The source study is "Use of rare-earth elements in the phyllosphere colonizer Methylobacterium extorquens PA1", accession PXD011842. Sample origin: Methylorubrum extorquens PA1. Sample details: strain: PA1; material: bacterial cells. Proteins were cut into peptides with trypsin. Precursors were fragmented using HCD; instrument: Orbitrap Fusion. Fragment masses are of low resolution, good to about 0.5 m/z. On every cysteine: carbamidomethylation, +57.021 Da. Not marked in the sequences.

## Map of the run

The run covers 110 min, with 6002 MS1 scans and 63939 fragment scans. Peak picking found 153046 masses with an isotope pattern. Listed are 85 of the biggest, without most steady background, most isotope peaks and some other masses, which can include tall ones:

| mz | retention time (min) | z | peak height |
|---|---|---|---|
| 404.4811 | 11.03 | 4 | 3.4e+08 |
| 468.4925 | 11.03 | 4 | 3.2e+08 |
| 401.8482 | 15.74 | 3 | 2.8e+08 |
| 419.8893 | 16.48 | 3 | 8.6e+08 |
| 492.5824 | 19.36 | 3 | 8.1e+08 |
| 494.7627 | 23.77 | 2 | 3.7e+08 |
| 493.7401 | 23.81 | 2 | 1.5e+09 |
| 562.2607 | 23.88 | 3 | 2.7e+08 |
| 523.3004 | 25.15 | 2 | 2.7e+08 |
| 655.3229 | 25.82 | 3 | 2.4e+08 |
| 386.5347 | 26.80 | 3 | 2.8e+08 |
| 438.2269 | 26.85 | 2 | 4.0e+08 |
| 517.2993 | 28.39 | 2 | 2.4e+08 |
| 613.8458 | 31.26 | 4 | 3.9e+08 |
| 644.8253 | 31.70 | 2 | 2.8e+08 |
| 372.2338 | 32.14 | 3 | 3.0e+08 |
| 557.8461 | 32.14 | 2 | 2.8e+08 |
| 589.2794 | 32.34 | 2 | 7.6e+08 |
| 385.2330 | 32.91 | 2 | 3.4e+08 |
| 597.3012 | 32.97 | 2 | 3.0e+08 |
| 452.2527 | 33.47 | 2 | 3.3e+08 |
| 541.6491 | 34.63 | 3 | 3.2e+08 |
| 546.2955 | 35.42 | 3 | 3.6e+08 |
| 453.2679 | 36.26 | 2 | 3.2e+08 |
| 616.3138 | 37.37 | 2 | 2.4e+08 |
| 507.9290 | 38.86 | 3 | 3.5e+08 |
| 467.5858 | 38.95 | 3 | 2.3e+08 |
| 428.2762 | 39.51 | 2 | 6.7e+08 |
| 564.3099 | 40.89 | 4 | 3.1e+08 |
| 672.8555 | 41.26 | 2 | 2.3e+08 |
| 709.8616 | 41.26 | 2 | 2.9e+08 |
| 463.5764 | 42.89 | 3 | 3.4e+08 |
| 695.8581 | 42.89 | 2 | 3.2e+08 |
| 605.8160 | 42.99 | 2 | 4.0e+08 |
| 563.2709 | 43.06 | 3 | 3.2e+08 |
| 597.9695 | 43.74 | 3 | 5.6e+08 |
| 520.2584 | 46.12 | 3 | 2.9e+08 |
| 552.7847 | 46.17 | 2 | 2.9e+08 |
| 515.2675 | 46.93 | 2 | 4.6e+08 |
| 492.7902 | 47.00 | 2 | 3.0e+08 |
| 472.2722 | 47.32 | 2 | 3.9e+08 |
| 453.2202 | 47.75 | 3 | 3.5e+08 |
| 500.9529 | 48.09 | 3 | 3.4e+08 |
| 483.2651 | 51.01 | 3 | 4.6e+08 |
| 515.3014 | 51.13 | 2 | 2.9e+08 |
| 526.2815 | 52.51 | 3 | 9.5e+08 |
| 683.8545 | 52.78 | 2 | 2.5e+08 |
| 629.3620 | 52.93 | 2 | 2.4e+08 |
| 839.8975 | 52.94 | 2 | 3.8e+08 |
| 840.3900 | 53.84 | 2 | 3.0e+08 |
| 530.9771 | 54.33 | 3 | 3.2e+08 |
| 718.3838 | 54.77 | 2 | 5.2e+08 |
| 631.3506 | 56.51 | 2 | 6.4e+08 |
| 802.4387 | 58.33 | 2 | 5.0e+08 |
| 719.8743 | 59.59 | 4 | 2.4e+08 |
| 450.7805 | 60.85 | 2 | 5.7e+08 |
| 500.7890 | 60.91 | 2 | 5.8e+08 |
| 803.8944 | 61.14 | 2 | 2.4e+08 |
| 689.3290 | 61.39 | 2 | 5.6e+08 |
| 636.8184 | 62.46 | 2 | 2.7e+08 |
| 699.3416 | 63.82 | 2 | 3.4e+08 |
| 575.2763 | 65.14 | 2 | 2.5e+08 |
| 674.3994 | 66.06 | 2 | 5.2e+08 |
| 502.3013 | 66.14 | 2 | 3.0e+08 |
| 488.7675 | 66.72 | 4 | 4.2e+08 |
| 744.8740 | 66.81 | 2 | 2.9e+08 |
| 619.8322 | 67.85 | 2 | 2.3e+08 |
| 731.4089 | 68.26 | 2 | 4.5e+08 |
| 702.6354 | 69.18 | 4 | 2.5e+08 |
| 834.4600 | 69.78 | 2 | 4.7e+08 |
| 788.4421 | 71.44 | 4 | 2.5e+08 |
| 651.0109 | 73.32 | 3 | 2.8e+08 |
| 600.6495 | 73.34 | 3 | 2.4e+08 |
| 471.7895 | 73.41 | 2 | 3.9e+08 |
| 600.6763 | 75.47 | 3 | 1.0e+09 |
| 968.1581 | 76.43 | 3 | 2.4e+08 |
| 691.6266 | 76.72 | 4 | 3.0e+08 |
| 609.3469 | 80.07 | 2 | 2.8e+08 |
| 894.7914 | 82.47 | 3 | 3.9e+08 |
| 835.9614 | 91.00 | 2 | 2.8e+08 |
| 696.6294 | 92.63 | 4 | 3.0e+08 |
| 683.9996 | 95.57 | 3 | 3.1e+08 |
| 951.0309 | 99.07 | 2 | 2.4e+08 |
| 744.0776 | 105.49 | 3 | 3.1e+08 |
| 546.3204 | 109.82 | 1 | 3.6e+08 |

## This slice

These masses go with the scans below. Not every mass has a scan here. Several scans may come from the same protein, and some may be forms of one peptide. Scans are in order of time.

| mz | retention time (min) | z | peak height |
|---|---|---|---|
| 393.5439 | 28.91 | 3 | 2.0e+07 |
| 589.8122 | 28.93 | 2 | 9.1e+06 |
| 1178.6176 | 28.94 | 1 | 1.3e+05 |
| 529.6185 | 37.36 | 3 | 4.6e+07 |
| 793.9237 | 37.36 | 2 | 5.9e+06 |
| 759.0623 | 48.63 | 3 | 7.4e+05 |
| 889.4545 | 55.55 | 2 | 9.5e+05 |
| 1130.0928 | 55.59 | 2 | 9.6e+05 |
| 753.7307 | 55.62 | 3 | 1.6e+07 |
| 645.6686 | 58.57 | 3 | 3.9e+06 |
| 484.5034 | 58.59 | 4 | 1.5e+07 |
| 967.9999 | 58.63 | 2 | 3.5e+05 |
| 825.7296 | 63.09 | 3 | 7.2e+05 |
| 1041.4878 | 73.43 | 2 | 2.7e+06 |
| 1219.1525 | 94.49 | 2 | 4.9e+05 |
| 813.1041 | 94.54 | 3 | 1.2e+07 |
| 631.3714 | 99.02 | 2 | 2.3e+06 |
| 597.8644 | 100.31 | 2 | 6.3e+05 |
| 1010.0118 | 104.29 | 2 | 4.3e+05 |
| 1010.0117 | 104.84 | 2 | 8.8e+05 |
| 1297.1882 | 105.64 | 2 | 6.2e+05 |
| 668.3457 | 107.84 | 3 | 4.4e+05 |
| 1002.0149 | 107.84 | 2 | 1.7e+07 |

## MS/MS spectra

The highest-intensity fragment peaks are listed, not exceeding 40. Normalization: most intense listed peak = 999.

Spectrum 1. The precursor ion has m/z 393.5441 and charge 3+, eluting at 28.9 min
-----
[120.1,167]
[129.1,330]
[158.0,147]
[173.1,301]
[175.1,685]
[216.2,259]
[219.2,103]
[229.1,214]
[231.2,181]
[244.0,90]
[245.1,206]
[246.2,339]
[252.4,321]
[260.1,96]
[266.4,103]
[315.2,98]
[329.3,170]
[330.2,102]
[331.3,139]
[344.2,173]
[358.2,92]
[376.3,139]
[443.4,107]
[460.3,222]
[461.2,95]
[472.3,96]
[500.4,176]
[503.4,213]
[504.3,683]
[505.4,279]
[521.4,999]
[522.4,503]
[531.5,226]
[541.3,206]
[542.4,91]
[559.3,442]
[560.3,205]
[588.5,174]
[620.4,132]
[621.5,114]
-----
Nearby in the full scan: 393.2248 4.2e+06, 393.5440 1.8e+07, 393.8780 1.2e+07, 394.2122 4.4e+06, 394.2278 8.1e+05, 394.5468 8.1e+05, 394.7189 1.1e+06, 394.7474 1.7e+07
Peak identities:
ion	m/z
y1 +R	175.1
y2 +A	246.2
y4 +QF	521.4
y5 +V	620.4
b2 +SK	216.2
b3 +D	331.3
b4 +E	460.3
b5 +V	559.3
y3-NH3	376.3
y4-NH3	504.3
immonium F	120.1
b4+i	461.2
y4-NH3+i	505.4
b5+i	560.3
Putative peptide: SKDEVVQFAR 99%
Protein: Succinate--CoA ligase [ADP-forming] subunit beta (sucC, A0A1S1P7B2, Methylorubrum extorquens)

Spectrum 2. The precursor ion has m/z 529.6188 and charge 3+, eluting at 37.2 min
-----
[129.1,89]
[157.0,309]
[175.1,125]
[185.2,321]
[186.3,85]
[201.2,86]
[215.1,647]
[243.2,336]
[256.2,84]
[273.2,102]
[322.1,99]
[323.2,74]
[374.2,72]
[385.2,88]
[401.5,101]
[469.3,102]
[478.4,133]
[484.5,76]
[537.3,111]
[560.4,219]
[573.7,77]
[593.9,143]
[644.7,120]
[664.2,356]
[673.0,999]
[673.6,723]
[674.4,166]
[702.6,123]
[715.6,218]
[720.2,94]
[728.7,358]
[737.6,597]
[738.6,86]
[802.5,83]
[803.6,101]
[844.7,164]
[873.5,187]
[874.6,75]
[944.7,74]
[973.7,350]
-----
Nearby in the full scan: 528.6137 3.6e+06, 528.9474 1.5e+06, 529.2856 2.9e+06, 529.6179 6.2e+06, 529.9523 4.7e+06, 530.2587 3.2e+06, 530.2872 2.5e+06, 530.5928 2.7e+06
Peak identities:
ion	m/z
y3 +IIR	401.5
y6 +GKE	715.6
y7 +E	844.7
y8 +E	973.7
y11²⁺ +TNV	644.7
y12²⁺ +G	673.0
y13²⁺ +E	737.6
b2 +LE	243.2
y8-H2O²⁺	478.4
y12-H2O²⁺	664.2
y13-H2O²⁺	728.7
b11²⁺ or y10²⁺	593.9
Putative peptide: LEGTNVEEGKEIIR 99%
Protein: Succinate--CoA ligase [ADP-forming] subunit beta (sucC, A0A1S1P7B2, Methylorubrum extorquens)

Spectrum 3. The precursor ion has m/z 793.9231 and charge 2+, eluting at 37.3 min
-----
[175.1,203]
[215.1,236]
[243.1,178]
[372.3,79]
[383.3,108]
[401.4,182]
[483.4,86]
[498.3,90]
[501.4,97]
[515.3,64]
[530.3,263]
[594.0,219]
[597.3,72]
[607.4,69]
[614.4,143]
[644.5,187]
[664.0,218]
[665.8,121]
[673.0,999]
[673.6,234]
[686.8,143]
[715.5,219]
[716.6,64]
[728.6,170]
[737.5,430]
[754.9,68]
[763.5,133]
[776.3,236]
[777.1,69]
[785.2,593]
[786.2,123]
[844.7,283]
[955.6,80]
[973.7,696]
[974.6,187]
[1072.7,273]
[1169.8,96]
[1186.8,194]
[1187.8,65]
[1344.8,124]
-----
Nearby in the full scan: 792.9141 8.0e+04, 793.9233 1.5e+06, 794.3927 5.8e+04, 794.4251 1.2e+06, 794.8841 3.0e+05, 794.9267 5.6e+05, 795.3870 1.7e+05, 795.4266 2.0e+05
The same neutral mass as scan 2, in a different charge state and at about the same time. The peaks in common include that scan's b2, y6, y7, y8, y11²⁺, y12²⁺ and y13²⁺.
Peak identities:
ion	m/z
y1 +R	175.1
y4 +EII	530.3
y6 +GK	715.5
y7 +E	844.7
y8 +E	973.7
y9 +V	1072.7
y10 +N	1186.8
y11²⁺ +T	644.5
y12 +G	1344.8
y12²⁺	673.0
y13²⁺ +E	737.5
b2 +LE	243.1
b5 +GTN	515.3
b6 +V	614.4
y8-H2O	955.6
y12-H2O²⁺	664.0
y13-H2O²⁺	728.6
b5-NH3	498.3
b6-NH3	597.3
a2	215.1
b4-H2O or y3-H2O	383.3
y3 or b4	401.4
y10²⁺ or b11²⁺	594.0
y10-NH3 or b11-NH3	1169.8
precursor-H2O²⁺	785.2
y6+i	716.6
y8+i	974.6
y10+i	1187.8
Putative peptide: LEGTNVEEGKEIIR 99%
Protein: Succinate--CoA ligase [ADP-forming] subunit beta (sucC, A0A1S1P7B2, Methylorubrum extorquens)

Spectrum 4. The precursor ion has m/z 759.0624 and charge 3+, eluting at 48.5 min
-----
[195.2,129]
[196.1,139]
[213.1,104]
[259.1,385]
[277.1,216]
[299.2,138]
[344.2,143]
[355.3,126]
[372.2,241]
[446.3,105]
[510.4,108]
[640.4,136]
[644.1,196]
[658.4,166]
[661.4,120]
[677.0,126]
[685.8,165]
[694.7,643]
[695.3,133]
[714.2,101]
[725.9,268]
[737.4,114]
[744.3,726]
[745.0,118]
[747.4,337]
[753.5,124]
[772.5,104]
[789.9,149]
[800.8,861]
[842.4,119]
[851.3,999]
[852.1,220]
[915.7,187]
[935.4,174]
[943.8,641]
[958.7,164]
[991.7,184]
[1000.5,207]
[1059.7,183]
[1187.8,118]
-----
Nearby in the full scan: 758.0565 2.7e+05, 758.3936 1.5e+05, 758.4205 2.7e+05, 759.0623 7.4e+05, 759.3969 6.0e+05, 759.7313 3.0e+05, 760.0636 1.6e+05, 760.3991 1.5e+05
Peak identities:
ion	m/z
y7	772.5
y9 +GE	958.7
y10 +T	1059.7
y11 +Q	1187.8
y12²⁺ +V	644.1
y13²⁺ +T	694.7
y14²⁺ +V	744.3
y15²⁺ +L	800.8
y16²⁺ +T	851.3
y18²⁺ +GQ	943.8
y19²⁺ +L	1000.5
b2 +EM(+15.99)	277.1
b3-H2O	372.2
b6-H2O	658.4
y4²⁺ or b2-H2O	259.1
precursor-H2O³⁺	753.5
Putative peptide: EM(+15.99)LGQTLVTVQTGEAGKQVNR 99%
Protein: Succinate--CoA ligase [ADP-forming] subunit beta (sucC, A0A1S1P7B2, Methylorubrum extorquens)

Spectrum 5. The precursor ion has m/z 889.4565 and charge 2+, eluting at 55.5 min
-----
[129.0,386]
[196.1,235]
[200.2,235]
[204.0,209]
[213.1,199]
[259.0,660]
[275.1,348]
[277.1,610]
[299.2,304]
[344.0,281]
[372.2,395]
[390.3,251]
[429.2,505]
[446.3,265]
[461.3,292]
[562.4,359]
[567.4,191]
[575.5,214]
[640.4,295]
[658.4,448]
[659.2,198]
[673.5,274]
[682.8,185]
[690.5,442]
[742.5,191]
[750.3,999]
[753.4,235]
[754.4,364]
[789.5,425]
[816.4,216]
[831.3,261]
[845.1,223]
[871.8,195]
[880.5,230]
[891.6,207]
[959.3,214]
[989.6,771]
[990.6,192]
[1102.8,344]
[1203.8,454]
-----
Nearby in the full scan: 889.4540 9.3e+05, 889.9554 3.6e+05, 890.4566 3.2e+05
Relative to scan 4, this peptide measures about 497.27 Da lighter. Shared peaks include that scan's b2. Shifted by that mass: scan 4's y7 to 275.1 (y3 here), y9 to 461.3 (y5 here), y10 to 562.4 (y6 here), y11 to 690.5 (y7 here).
Peak identities:
ion	m/z
y3 +AGK	275.1
y5 +GE	461.3
y6 +T	562.4
y7 +Q	690.5
y10 +VTV	989.6
y11 +L	1102.8
y12 +T	1203.8
b2 +EM(+15.99)	277.1
b3 +L	390.3
b5 +GQ	575.5
y7-NH3	673.5
y15-H2O²⁺	742.5
b3-H2O	372.2
b4-H2O	429.2
b6-H2O	658.4
y8 or b7	789.5
precursor-H2O²⁺	880.5
b6-H2O+i	659.2
y10+i	990.6
Putative peptide: EM(+15.99)LGQTLVTVQTGEAGK 99%
Protein: Succinate--CoA ligase [ADP-forming] subunit beta (sucC, A0A1S1P7B2, Methylorubrum extorquens)

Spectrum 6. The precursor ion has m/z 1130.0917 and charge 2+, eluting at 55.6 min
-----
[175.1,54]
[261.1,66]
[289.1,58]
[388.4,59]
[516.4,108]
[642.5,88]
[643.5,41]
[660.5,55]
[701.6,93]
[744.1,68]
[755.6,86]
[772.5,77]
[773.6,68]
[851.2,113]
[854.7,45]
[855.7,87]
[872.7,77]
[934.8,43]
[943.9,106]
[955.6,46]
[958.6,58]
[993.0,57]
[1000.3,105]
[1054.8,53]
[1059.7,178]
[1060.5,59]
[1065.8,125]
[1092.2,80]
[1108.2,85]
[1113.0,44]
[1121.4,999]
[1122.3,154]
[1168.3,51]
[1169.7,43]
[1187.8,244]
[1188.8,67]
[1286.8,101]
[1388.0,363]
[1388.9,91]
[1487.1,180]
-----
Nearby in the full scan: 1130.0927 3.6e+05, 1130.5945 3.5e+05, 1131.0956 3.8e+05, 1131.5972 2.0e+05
Relative to scan 4, the neutral mass is about 16.00 Da lighter. Shared peaks include that scan's y7, y9, y10, y11, y14²⁺, y16²⁺, y18²⁺ and y19²⁺. Moved by the same mass: that scan's b2 to 261.1.
Peak identities:
ion	m/z
y3 +VNR	388.4
y4 +Q	516.4
y6 +GK	701.6
y7 +A	772.5
y9 +GE	958.6
y10 +T	1059.7
y11 +Q	1187.8
y12 +V	1286.8
y13 +T	1388.0
y14 +V	1487.1
y14²⁺	744.1
y16²⁺ +TL	851.2
y18²⁺ +GQ	943.9
y19²⁺ +L	1000.3
y20²⁺ +M	1065.8
b2 +EM	261.1
b6	660.5
y11-H2O	1169.7
y18-H2O²⁺	934.8
b6-H2O	642.5
b8-H2O	854.7
b9-H2O	955.6
b10-H2O	1054.8
y7-NH3 or b7-H2O	755.6
precursor-H2O²⁺	1121.4
y10+i	1060.5
y11+i	1188.8
y13+i	1388.9
Putative peptide: EMLGQTLVTVQTGEAGKQVNR 99%
Protein: Succinate--CoA ligase [ADP-forming] subunit beta (sucC, A0A1S1P7B2, Methylorubrum extorquens)

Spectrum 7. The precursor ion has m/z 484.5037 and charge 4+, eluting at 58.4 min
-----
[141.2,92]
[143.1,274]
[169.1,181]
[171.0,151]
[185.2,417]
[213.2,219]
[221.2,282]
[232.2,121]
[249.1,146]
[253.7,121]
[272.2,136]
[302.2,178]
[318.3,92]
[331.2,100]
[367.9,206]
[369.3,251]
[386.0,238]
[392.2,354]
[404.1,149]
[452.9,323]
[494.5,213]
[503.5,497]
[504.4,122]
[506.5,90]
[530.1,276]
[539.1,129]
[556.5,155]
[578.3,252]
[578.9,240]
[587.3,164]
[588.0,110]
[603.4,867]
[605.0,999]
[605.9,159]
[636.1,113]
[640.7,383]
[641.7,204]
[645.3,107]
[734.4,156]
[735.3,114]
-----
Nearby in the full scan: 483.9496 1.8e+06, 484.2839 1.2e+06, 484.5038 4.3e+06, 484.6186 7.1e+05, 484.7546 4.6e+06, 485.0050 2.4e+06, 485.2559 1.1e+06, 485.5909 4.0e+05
Peak identities:
ion	m/z
y2 +GR	232.2
y3 +H	369.3
y4²⁺ +H	253.7
y5 +P	603.4
y6 +M	734.4
y6²⁺	367.9
y8²⁺ +GI	452.9
y9²⁺ +T	503.5
y10²⁺ +A	539.1
y11²⁺ +P	587.3
y11³⁺	392.2
b2 +IV	213.2
a2	185.2
Putative peptide: IVTFSVDPATGIMPHHGR 99%
Protein: Succinate--CoA ligase [ADP-forming] subunit beta (sucC, A0A1S1P7B2, Methylorubrum extorquens)

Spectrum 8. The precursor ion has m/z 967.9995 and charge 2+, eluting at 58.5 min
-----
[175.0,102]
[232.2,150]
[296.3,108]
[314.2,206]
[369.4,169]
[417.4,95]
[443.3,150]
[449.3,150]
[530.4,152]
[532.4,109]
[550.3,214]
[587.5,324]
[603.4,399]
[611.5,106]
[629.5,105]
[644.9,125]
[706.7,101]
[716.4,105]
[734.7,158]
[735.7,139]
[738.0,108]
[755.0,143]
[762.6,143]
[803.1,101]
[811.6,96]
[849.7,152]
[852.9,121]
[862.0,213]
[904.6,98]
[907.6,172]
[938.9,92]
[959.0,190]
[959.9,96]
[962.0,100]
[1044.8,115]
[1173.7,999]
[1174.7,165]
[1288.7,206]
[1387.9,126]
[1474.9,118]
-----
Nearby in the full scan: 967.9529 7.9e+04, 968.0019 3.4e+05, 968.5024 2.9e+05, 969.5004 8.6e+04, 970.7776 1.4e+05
Same neutral mass as scan 7, in a different charge state and at about the same time. The peaks in common include that scan's y2, y3, y5 and y11²⁺.
Peak identities:
ion	m/z
y1 +R	175.0
y2 +G	232.2
y3 +H	369.4
y5 +PH	603.4
y8 +GIM	904.6
y11 +PAT	1173.7
y11²⁺	587.5
y12 +D	1288.7
y12²⁺	644.9
y13 +V	1387.9
y14 +S	1474.9
y14²⁺	738.0
y15²⁺ +F	811.6
y16²⁺ +T	862.0
b3 +IVT	314.2
b7	762.6
y6-H2O	716.4
b3-H2O	296.3
b4-H2O	443.3
b5-H2O	530.4
b6-H2O	629.5
y6 or a7	734.7
precursor-H2O²⁺	959.0
y11+i	1174.7
Putative peptide: IVTFSVDPATGIMPHHGR 99%
Protein: Succinate--CoA ligase [ADP-forming] subunit beta (sucC, A0A1S1P7B2, Methylorubrum extorquens)

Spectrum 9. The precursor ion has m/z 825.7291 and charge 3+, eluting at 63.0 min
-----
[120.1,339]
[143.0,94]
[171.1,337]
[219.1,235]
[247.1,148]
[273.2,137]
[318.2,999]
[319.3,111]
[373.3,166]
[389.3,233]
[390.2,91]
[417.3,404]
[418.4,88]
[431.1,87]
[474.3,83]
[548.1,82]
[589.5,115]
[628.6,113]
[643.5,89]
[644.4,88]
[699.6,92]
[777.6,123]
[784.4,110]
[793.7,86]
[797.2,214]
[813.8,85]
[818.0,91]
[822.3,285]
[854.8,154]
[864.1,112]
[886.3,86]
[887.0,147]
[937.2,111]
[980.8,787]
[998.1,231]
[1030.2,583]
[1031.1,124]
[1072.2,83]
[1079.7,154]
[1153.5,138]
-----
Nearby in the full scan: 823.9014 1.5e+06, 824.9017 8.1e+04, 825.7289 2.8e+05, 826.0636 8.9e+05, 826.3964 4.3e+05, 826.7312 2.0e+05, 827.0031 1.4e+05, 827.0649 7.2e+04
Peak identities:
ion	m/z
y3 +PEK	373.3
y4 +T	474.3
y5 +D	589.5
y7 +AH	797.2
y10 +EQV	1153.5
y14²⁺	793.7
y15²⁺ +G	822.3
y16²⁺ +E	886.3
y17²⁺ +T	937.2
y18²⁺ +S	980.8
y19²⁺ +V	1030.2
y20²⁺ +V	1079.7
b2 +VA	171.1
b3 +F	318.2
b4 +V	417.3
b11²⁺	548.1
y14-H2O²⁺	784.4
a2	143.0
a4	389.3
immonium F	120.1
b4+i	418.4
Putative peptide: VAFVVSTEGGM(+15.99)DIEQVAHDTPEK 99%
Protein: Succinate--CoA ligase [ADP-forming] subunit beta (sucC, A0A1S1P7B2, Methylorubrum extorquens)

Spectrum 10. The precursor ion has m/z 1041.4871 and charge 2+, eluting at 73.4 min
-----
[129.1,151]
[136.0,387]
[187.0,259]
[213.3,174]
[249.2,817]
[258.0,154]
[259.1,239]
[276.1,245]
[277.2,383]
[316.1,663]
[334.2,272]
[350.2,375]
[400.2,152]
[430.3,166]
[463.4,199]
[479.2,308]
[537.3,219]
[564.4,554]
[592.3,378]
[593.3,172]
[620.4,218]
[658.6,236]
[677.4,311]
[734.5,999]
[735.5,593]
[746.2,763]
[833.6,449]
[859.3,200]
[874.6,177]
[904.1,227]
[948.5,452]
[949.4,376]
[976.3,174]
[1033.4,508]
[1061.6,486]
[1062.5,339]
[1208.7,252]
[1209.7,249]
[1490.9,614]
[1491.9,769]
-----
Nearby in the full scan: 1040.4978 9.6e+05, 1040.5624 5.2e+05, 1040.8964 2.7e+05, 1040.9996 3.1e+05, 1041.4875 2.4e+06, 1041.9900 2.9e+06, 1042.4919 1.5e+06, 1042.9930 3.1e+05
Peak identities:
ion	m/z
y2 +EK	276.1
y6	620.4
y7 +G	677.4
y8 +G	734.5
y9 +V	833.6
y10 +D	948.5
y11 +L	1061.6
y12 +F	1208.7
y15 +PAN	1490.9
y15²⁺	746.2
b2 +LY	277.2
b3 +G	334.2
b4 +E	463.4
b5 +E	592.3
b8 +PAN	874.6
y1-H2O	129.1
y19-H2O²⁺	976.3
b3-H2O	316.1
a2	249.2
a5	564.4
b2-H2O or y2-NH3	259.1
precursor-NH3²⁺	1033.4
immonium Y	136.0
b5+i	593.3
y8+i	735.5
y11+i	1062.5
Putative peptide: LYGEEPANFLDVGGGASEEK 99%
Protein: Succinate--CoA ligase [ADP-forming] subunit beta (sucC, A0A1S1P7B2, Methylorubrum extorquens)

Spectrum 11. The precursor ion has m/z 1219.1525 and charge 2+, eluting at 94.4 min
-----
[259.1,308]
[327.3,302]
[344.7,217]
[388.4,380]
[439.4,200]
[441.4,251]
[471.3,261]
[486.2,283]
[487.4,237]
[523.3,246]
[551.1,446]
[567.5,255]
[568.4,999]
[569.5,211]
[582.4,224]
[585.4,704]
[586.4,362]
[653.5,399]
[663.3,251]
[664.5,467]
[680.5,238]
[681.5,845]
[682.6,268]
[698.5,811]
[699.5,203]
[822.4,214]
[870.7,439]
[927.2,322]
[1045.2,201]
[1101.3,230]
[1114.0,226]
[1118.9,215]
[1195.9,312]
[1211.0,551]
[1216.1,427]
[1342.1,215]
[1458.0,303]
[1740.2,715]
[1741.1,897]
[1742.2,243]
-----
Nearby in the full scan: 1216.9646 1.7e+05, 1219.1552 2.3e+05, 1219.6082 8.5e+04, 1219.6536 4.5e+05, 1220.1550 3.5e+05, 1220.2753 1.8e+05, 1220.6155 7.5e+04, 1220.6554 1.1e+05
Peak identities:
ion	m/z
y4	388.4
y11	1114.0
y13 +LD	1342.1
y16²⁺ +ADD	822.4
y17 +P	1740.2
y17²⁺	870.7
y18²⁺ +I	927.2
y22²⁺	1118.9
b3 +NSG	259.1
b5 +LN	486.2
b6 +V	585.4
b7 +I	698.5
y6-H2O	582.4
b6-H2O	567.5
b6-NH3	568.4
b7-H2O	680.5
b7-NH3	681.5
b6-NH3+i	569.5
b6+i	586.4
b7-NH3+i	682.6
b7+i	699.5
y17+i	1741.1
Putative peptide: NSGLNVIPADDLDDAAQKIVAAVK 90%
Protein: Succinate--CoA ligase [ADP-forming] subunit beta (sucC, A0A1S1P7B2, Methylorubrum extorquens)

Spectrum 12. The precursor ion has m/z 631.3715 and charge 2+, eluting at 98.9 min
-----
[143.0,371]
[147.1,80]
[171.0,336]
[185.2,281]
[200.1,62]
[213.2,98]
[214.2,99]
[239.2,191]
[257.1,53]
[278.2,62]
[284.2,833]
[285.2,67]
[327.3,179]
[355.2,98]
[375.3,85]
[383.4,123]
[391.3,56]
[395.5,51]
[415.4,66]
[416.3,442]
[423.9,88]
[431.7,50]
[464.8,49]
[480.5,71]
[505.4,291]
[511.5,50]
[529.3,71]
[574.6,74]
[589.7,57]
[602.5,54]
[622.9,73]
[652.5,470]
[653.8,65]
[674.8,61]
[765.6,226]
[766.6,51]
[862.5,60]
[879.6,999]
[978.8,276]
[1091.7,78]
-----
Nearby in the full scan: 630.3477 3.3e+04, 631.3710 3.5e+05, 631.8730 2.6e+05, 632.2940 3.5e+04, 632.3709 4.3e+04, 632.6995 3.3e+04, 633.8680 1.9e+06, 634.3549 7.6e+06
Peak identities:
ion	m/z
y1 +K	147.1
y2 +M	278.2
y3 +I	391.3
y5 +GG	505.4
y6 +F	652.5
y7 +I	765.6
y8 +N	879.6
y9 +V	978.8
y10 +L	1091.7
b2 +GI	171.0
b3 +L	284.2
b4 +V	383.4
y8-NH3	862.5
b5-NH3	480.5
a2	143.0
y7+i	766.6
Putative peptide: GILVNIFGGIMK 99%
Protein: Succinate--CoA ligase [ADP-forming] subunit beta (sucC, A0A1S1P7B2, Methylorubrum extorquens)

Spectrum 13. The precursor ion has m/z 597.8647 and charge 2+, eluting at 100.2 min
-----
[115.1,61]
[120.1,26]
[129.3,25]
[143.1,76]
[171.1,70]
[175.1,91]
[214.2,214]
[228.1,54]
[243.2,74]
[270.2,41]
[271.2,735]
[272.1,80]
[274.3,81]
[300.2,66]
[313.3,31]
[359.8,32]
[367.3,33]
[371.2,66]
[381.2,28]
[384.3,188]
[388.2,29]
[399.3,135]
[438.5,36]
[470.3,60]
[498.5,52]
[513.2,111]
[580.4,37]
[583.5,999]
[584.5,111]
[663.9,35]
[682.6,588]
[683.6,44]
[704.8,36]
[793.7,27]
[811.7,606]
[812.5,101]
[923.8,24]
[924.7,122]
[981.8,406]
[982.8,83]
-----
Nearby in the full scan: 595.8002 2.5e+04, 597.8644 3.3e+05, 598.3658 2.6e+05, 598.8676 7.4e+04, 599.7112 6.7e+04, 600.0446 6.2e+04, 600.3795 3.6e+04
Peak identities:
ion	m/z
y1 +R	175.1
y2 +V	274.3
y5 +PLV	583.5
y6 +V	682.6
y7 +E	811.7
y8 +L	924.7
y9 +G	981.8
b1 +(+43.01)-A	115.1
b2 +V	214.2
b3 +G	271.2
b4 +L	384.3
b5 +E	513.2
y7-H2O	793.7
b4-NH3	367.3
a3	243.2
y5+i	584.5
y6+i	683.6
y7+i	812.5
y9+i	982.8
Putative peptide: (+43.01)-AVGLEVPLVVR 85%
Protein: Succinate--CoA ligase [ADP-forming] subunit beta (sucC, A0A1S1P7B2, Methylorubrum extorquens)

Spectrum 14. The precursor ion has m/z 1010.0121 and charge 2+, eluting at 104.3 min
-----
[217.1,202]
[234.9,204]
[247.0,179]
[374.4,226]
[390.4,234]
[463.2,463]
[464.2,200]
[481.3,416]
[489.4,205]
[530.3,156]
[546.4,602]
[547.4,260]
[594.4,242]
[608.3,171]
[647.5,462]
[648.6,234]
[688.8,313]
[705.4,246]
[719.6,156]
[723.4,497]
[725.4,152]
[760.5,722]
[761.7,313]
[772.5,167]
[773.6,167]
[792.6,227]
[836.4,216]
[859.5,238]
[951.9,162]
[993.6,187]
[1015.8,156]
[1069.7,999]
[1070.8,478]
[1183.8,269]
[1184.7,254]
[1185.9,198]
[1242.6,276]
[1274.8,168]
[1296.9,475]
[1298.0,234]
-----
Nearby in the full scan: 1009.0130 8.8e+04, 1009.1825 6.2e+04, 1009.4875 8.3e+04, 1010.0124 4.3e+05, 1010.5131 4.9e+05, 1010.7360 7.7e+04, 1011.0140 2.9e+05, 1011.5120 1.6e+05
Peak identities:
ion	m/z
y4	374.4
y5 +D	489.4
y6 +G	546.4
y7 +T	647.5
y8 +L	760.5
y9 +V	859.5
y11 +PL	1069.7
y12 +N	1183.8
y13 +I	1296.9
b4	481.3
b5 +L	594.4
b6 +E	723.4
b7 +I	836.4
b4-H2O	463.2
b6-H2O	705.4
b11-NH3	1242.6
b4-H2O+i	464.2
y6+i	547.4
y7+i	648.6
y8+i	761.7
y11+i	1070.8
y12+i	1184.7
y13+i	1298.0
Putative peptide: DMSM(+15.99)LEINPLVLTGDGGLK 95%
Protein: Succinate--CoA ligase [ADP-forming] subunit beta (sucC, A0A1S1P7B2, Methylorubrum extorquens)

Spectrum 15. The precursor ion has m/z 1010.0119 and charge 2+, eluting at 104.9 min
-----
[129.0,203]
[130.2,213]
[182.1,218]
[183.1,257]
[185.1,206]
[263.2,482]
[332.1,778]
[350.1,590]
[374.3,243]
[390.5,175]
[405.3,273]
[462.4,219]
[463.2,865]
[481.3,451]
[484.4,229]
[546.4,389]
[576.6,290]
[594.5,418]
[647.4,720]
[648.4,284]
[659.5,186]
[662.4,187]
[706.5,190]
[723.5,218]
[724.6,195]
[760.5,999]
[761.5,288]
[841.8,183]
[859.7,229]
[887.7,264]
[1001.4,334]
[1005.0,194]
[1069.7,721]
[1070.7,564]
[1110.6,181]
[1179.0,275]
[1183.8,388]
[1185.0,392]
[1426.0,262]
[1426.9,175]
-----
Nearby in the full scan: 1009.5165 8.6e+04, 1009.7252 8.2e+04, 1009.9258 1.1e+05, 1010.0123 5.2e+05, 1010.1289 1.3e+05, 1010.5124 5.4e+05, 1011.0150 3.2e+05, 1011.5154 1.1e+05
The same precursor as scan 14. A modification may sit on another residue here, which would move the fragments between the two sites. Recurring here: that scan's b6, y4, y6, y7, y8, y9, y11 and y12.
Peak identities:
ion	m/z
y4	374.3
y6 +GD	546.4
y7 +T	647.4
y8 +L	760.5
y9 +V	859.7
y11 +PL	1069.7
y12 +N	1183.8
y14 +EI	1426.0
b2 +DM(+15.99)	263.2
b3 +S	350.1
b4 +M	481.3
b5 +L	594.5
b6 +E	723.5
y1-NH3	130.2
b3-H2O	332.1
b4-H2O	463.2
precursor-H2O²⁺	1001.4
y7+i	648.4
y8+i	761.5
y11+i	1070.7
y14+i	1426.9
Putative peptide: DM(+15.99)SMLEINPLVLTGDGGLK 99%
Protein: Succinate--CoA ligase [ADP-forming] subunit beta (sucC, A0A1S1P7B2, Methylorubrum extorquens)

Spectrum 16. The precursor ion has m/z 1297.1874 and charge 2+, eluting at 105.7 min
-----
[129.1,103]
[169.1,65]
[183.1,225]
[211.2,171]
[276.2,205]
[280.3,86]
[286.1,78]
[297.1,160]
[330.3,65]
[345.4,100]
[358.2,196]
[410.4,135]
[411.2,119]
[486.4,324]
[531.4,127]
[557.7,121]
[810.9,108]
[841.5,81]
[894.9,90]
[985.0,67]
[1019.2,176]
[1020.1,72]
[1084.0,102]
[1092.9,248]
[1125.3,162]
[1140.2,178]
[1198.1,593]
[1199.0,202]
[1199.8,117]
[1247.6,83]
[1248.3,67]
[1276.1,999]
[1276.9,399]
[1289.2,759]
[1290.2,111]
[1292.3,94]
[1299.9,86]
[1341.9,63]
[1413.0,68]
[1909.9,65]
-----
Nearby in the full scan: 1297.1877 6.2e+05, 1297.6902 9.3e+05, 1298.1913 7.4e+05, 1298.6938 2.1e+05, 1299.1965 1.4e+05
Peak identities:
ion	m/z
y3 +VVK	345.4
y4 +W	531.4
y8	841.5
y20²⁺	1019.2
y21²⁺ +F	1092.9
y23²⁺ +PI	1198.1
y24²⁺ +V	1247.6
b3 +(+43.01)-GVP	297.1
b4 +I	410.4
b5 +F	557.7
b22²⁺	1125.3
y1-H2O	129.1
y22-H2O²⁺	1140.2
b3-NH3	280.3
y10 or y21-H2O²⁺	1084.0
Putative peptide: (+43.01)-GVPIFKPEEAAAAADELGGPVWVVK 40%
Protein: Succinate--CoA ligase [ADP-forming] subunit beta (sucC, A0A1S1P7B2, Methylorubrum extorquens), if the peptide is right

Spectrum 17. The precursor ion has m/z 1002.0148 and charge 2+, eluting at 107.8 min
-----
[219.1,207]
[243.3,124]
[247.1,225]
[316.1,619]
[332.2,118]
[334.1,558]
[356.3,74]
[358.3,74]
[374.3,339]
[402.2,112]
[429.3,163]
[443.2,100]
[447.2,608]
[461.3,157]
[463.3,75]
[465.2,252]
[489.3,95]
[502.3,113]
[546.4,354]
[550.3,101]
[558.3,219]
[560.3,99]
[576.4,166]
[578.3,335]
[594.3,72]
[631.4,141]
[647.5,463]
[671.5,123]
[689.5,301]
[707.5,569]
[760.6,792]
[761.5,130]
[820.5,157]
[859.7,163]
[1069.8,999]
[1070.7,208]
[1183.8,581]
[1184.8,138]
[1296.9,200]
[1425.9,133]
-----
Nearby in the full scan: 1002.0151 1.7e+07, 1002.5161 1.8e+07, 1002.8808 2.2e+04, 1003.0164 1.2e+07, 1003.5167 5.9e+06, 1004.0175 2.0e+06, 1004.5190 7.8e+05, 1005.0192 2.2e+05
Against scan 15, the neutral mass is about 15.99 Da lighter. The peaks in common include that scan's y4, y6, y7, y8, y9, y11, y12 and y14. Shifted by that mass: that scan's b2 to 247.1, b3 to 334.1, b4 to 465.2, b5 to 578.3, b6 to 707.5.
Peak identities:
ion	m/z
y4	374.3
y5 +D	489.3
y6 +G	546.4
y7 +T	647.5
y8 +L	760.6
y9 +V	859.7
y11 +PL	1069.8
y12 +N	1183.8
y13 +I	1296.9
y14 +E	1425.9
b2 +DM	247.1
b3 +S	334.1
b4 +M	465.2
b5 +L	578.3
b6 +E	707.5
b7 +I	820.5
y2-NH3	243.3
y4-H2O	356.3
b4-H2O	447.2
b5-H2O	560.3
b6-H2O	689.5
a2	219.1
a5	550.3
y8+i	761.5
y11+i	1070.7
y12+i	1184.8
Putative peptide: DMSMLEINPLVLTGDGGLK 99%
Protein: Succinate--CoA ligase [ADP-forming] subunit beta (sucC, A0A1S1P7B2, Methylorubrum extorquens)

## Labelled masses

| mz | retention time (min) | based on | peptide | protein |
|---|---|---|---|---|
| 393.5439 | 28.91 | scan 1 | SKDEVVQFAR | sucC |
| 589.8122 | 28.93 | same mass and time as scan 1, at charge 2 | SKDEVVQFAR | sucC |
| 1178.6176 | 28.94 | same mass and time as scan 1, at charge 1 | SKDEVVQFAR | sucC |
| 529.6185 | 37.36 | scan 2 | LEGTNVEEGKEIIR | sucC |
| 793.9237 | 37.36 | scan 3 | LEGTNVEEGKEIIR | sucC |
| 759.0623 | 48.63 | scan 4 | EM(+15.99)LGQTLVTVQTGEAGKQVNR | sucC |
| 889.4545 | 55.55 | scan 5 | EM(+15.99)LGQTLVTVQTGEAGK | sucC |
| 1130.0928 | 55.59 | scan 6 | EMLGQTLVTVQTGEAGKQVNR | sucC |
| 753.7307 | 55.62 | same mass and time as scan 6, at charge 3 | EMLGQTLVTVQTGEAGKQVNR | sucC |
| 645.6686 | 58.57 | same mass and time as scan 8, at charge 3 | IVTFSVDPATGIMPHHGR | sucC |
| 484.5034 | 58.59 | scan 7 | IVTFSVDPATGIMPHHGR | sucC |
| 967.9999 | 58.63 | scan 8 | IVTFSVDPATGIMPHHGR | sucC |
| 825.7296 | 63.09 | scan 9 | VAFVVSTEGGM(+15.99)DIEQVAHDTPEK | sucC |
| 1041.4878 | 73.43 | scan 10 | LYGEEPANFLDVGGGASEEK | sucC |
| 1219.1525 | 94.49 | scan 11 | NSGLNVIPADDLDDAAQKIVAAVK | sucC |
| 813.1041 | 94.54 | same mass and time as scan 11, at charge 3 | NSGLNVIPADDLDDAAQKIVAAVK | sucC |
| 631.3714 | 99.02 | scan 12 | GILVNIFGGIMK | sucC |
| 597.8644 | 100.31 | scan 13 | (+43.01)-AVGLEVPLVVR | sucC |
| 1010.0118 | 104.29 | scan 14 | DMSM(+15.99)LEINPLVLTGDGGLK | sucC |
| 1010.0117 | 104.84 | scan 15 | DM(+15.99)SMLEINPLVLTGDGGLK | sucC |
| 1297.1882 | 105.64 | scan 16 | (+43.01)-GVPIFKPEEAAAAADELGGPVWVVK (only a guess) | sucC, if the peptide is right |
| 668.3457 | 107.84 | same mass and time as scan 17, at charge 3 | DMSMLEINPLVLTGDGGLK | sucC |
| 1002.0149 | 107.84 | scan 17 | DMSMLEINPLVLTGDGGLK | sucC |

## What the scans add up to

- Scans 1, 2, 3, 4, 5, 6, 7, 8, 9, 10, 11, 12, 13, 14, 15 and 17: 11 peptides of Succinate--CoA ligase [ADP-forming] subunit beta (sucC, A0A1S1P7B2, Methylorubrum extorquens). These scans cover residues 75-105, 131-171, 202-220, 288-307, 323-334 and 348-396 of its 398 residues. Scan 16 may belong here too.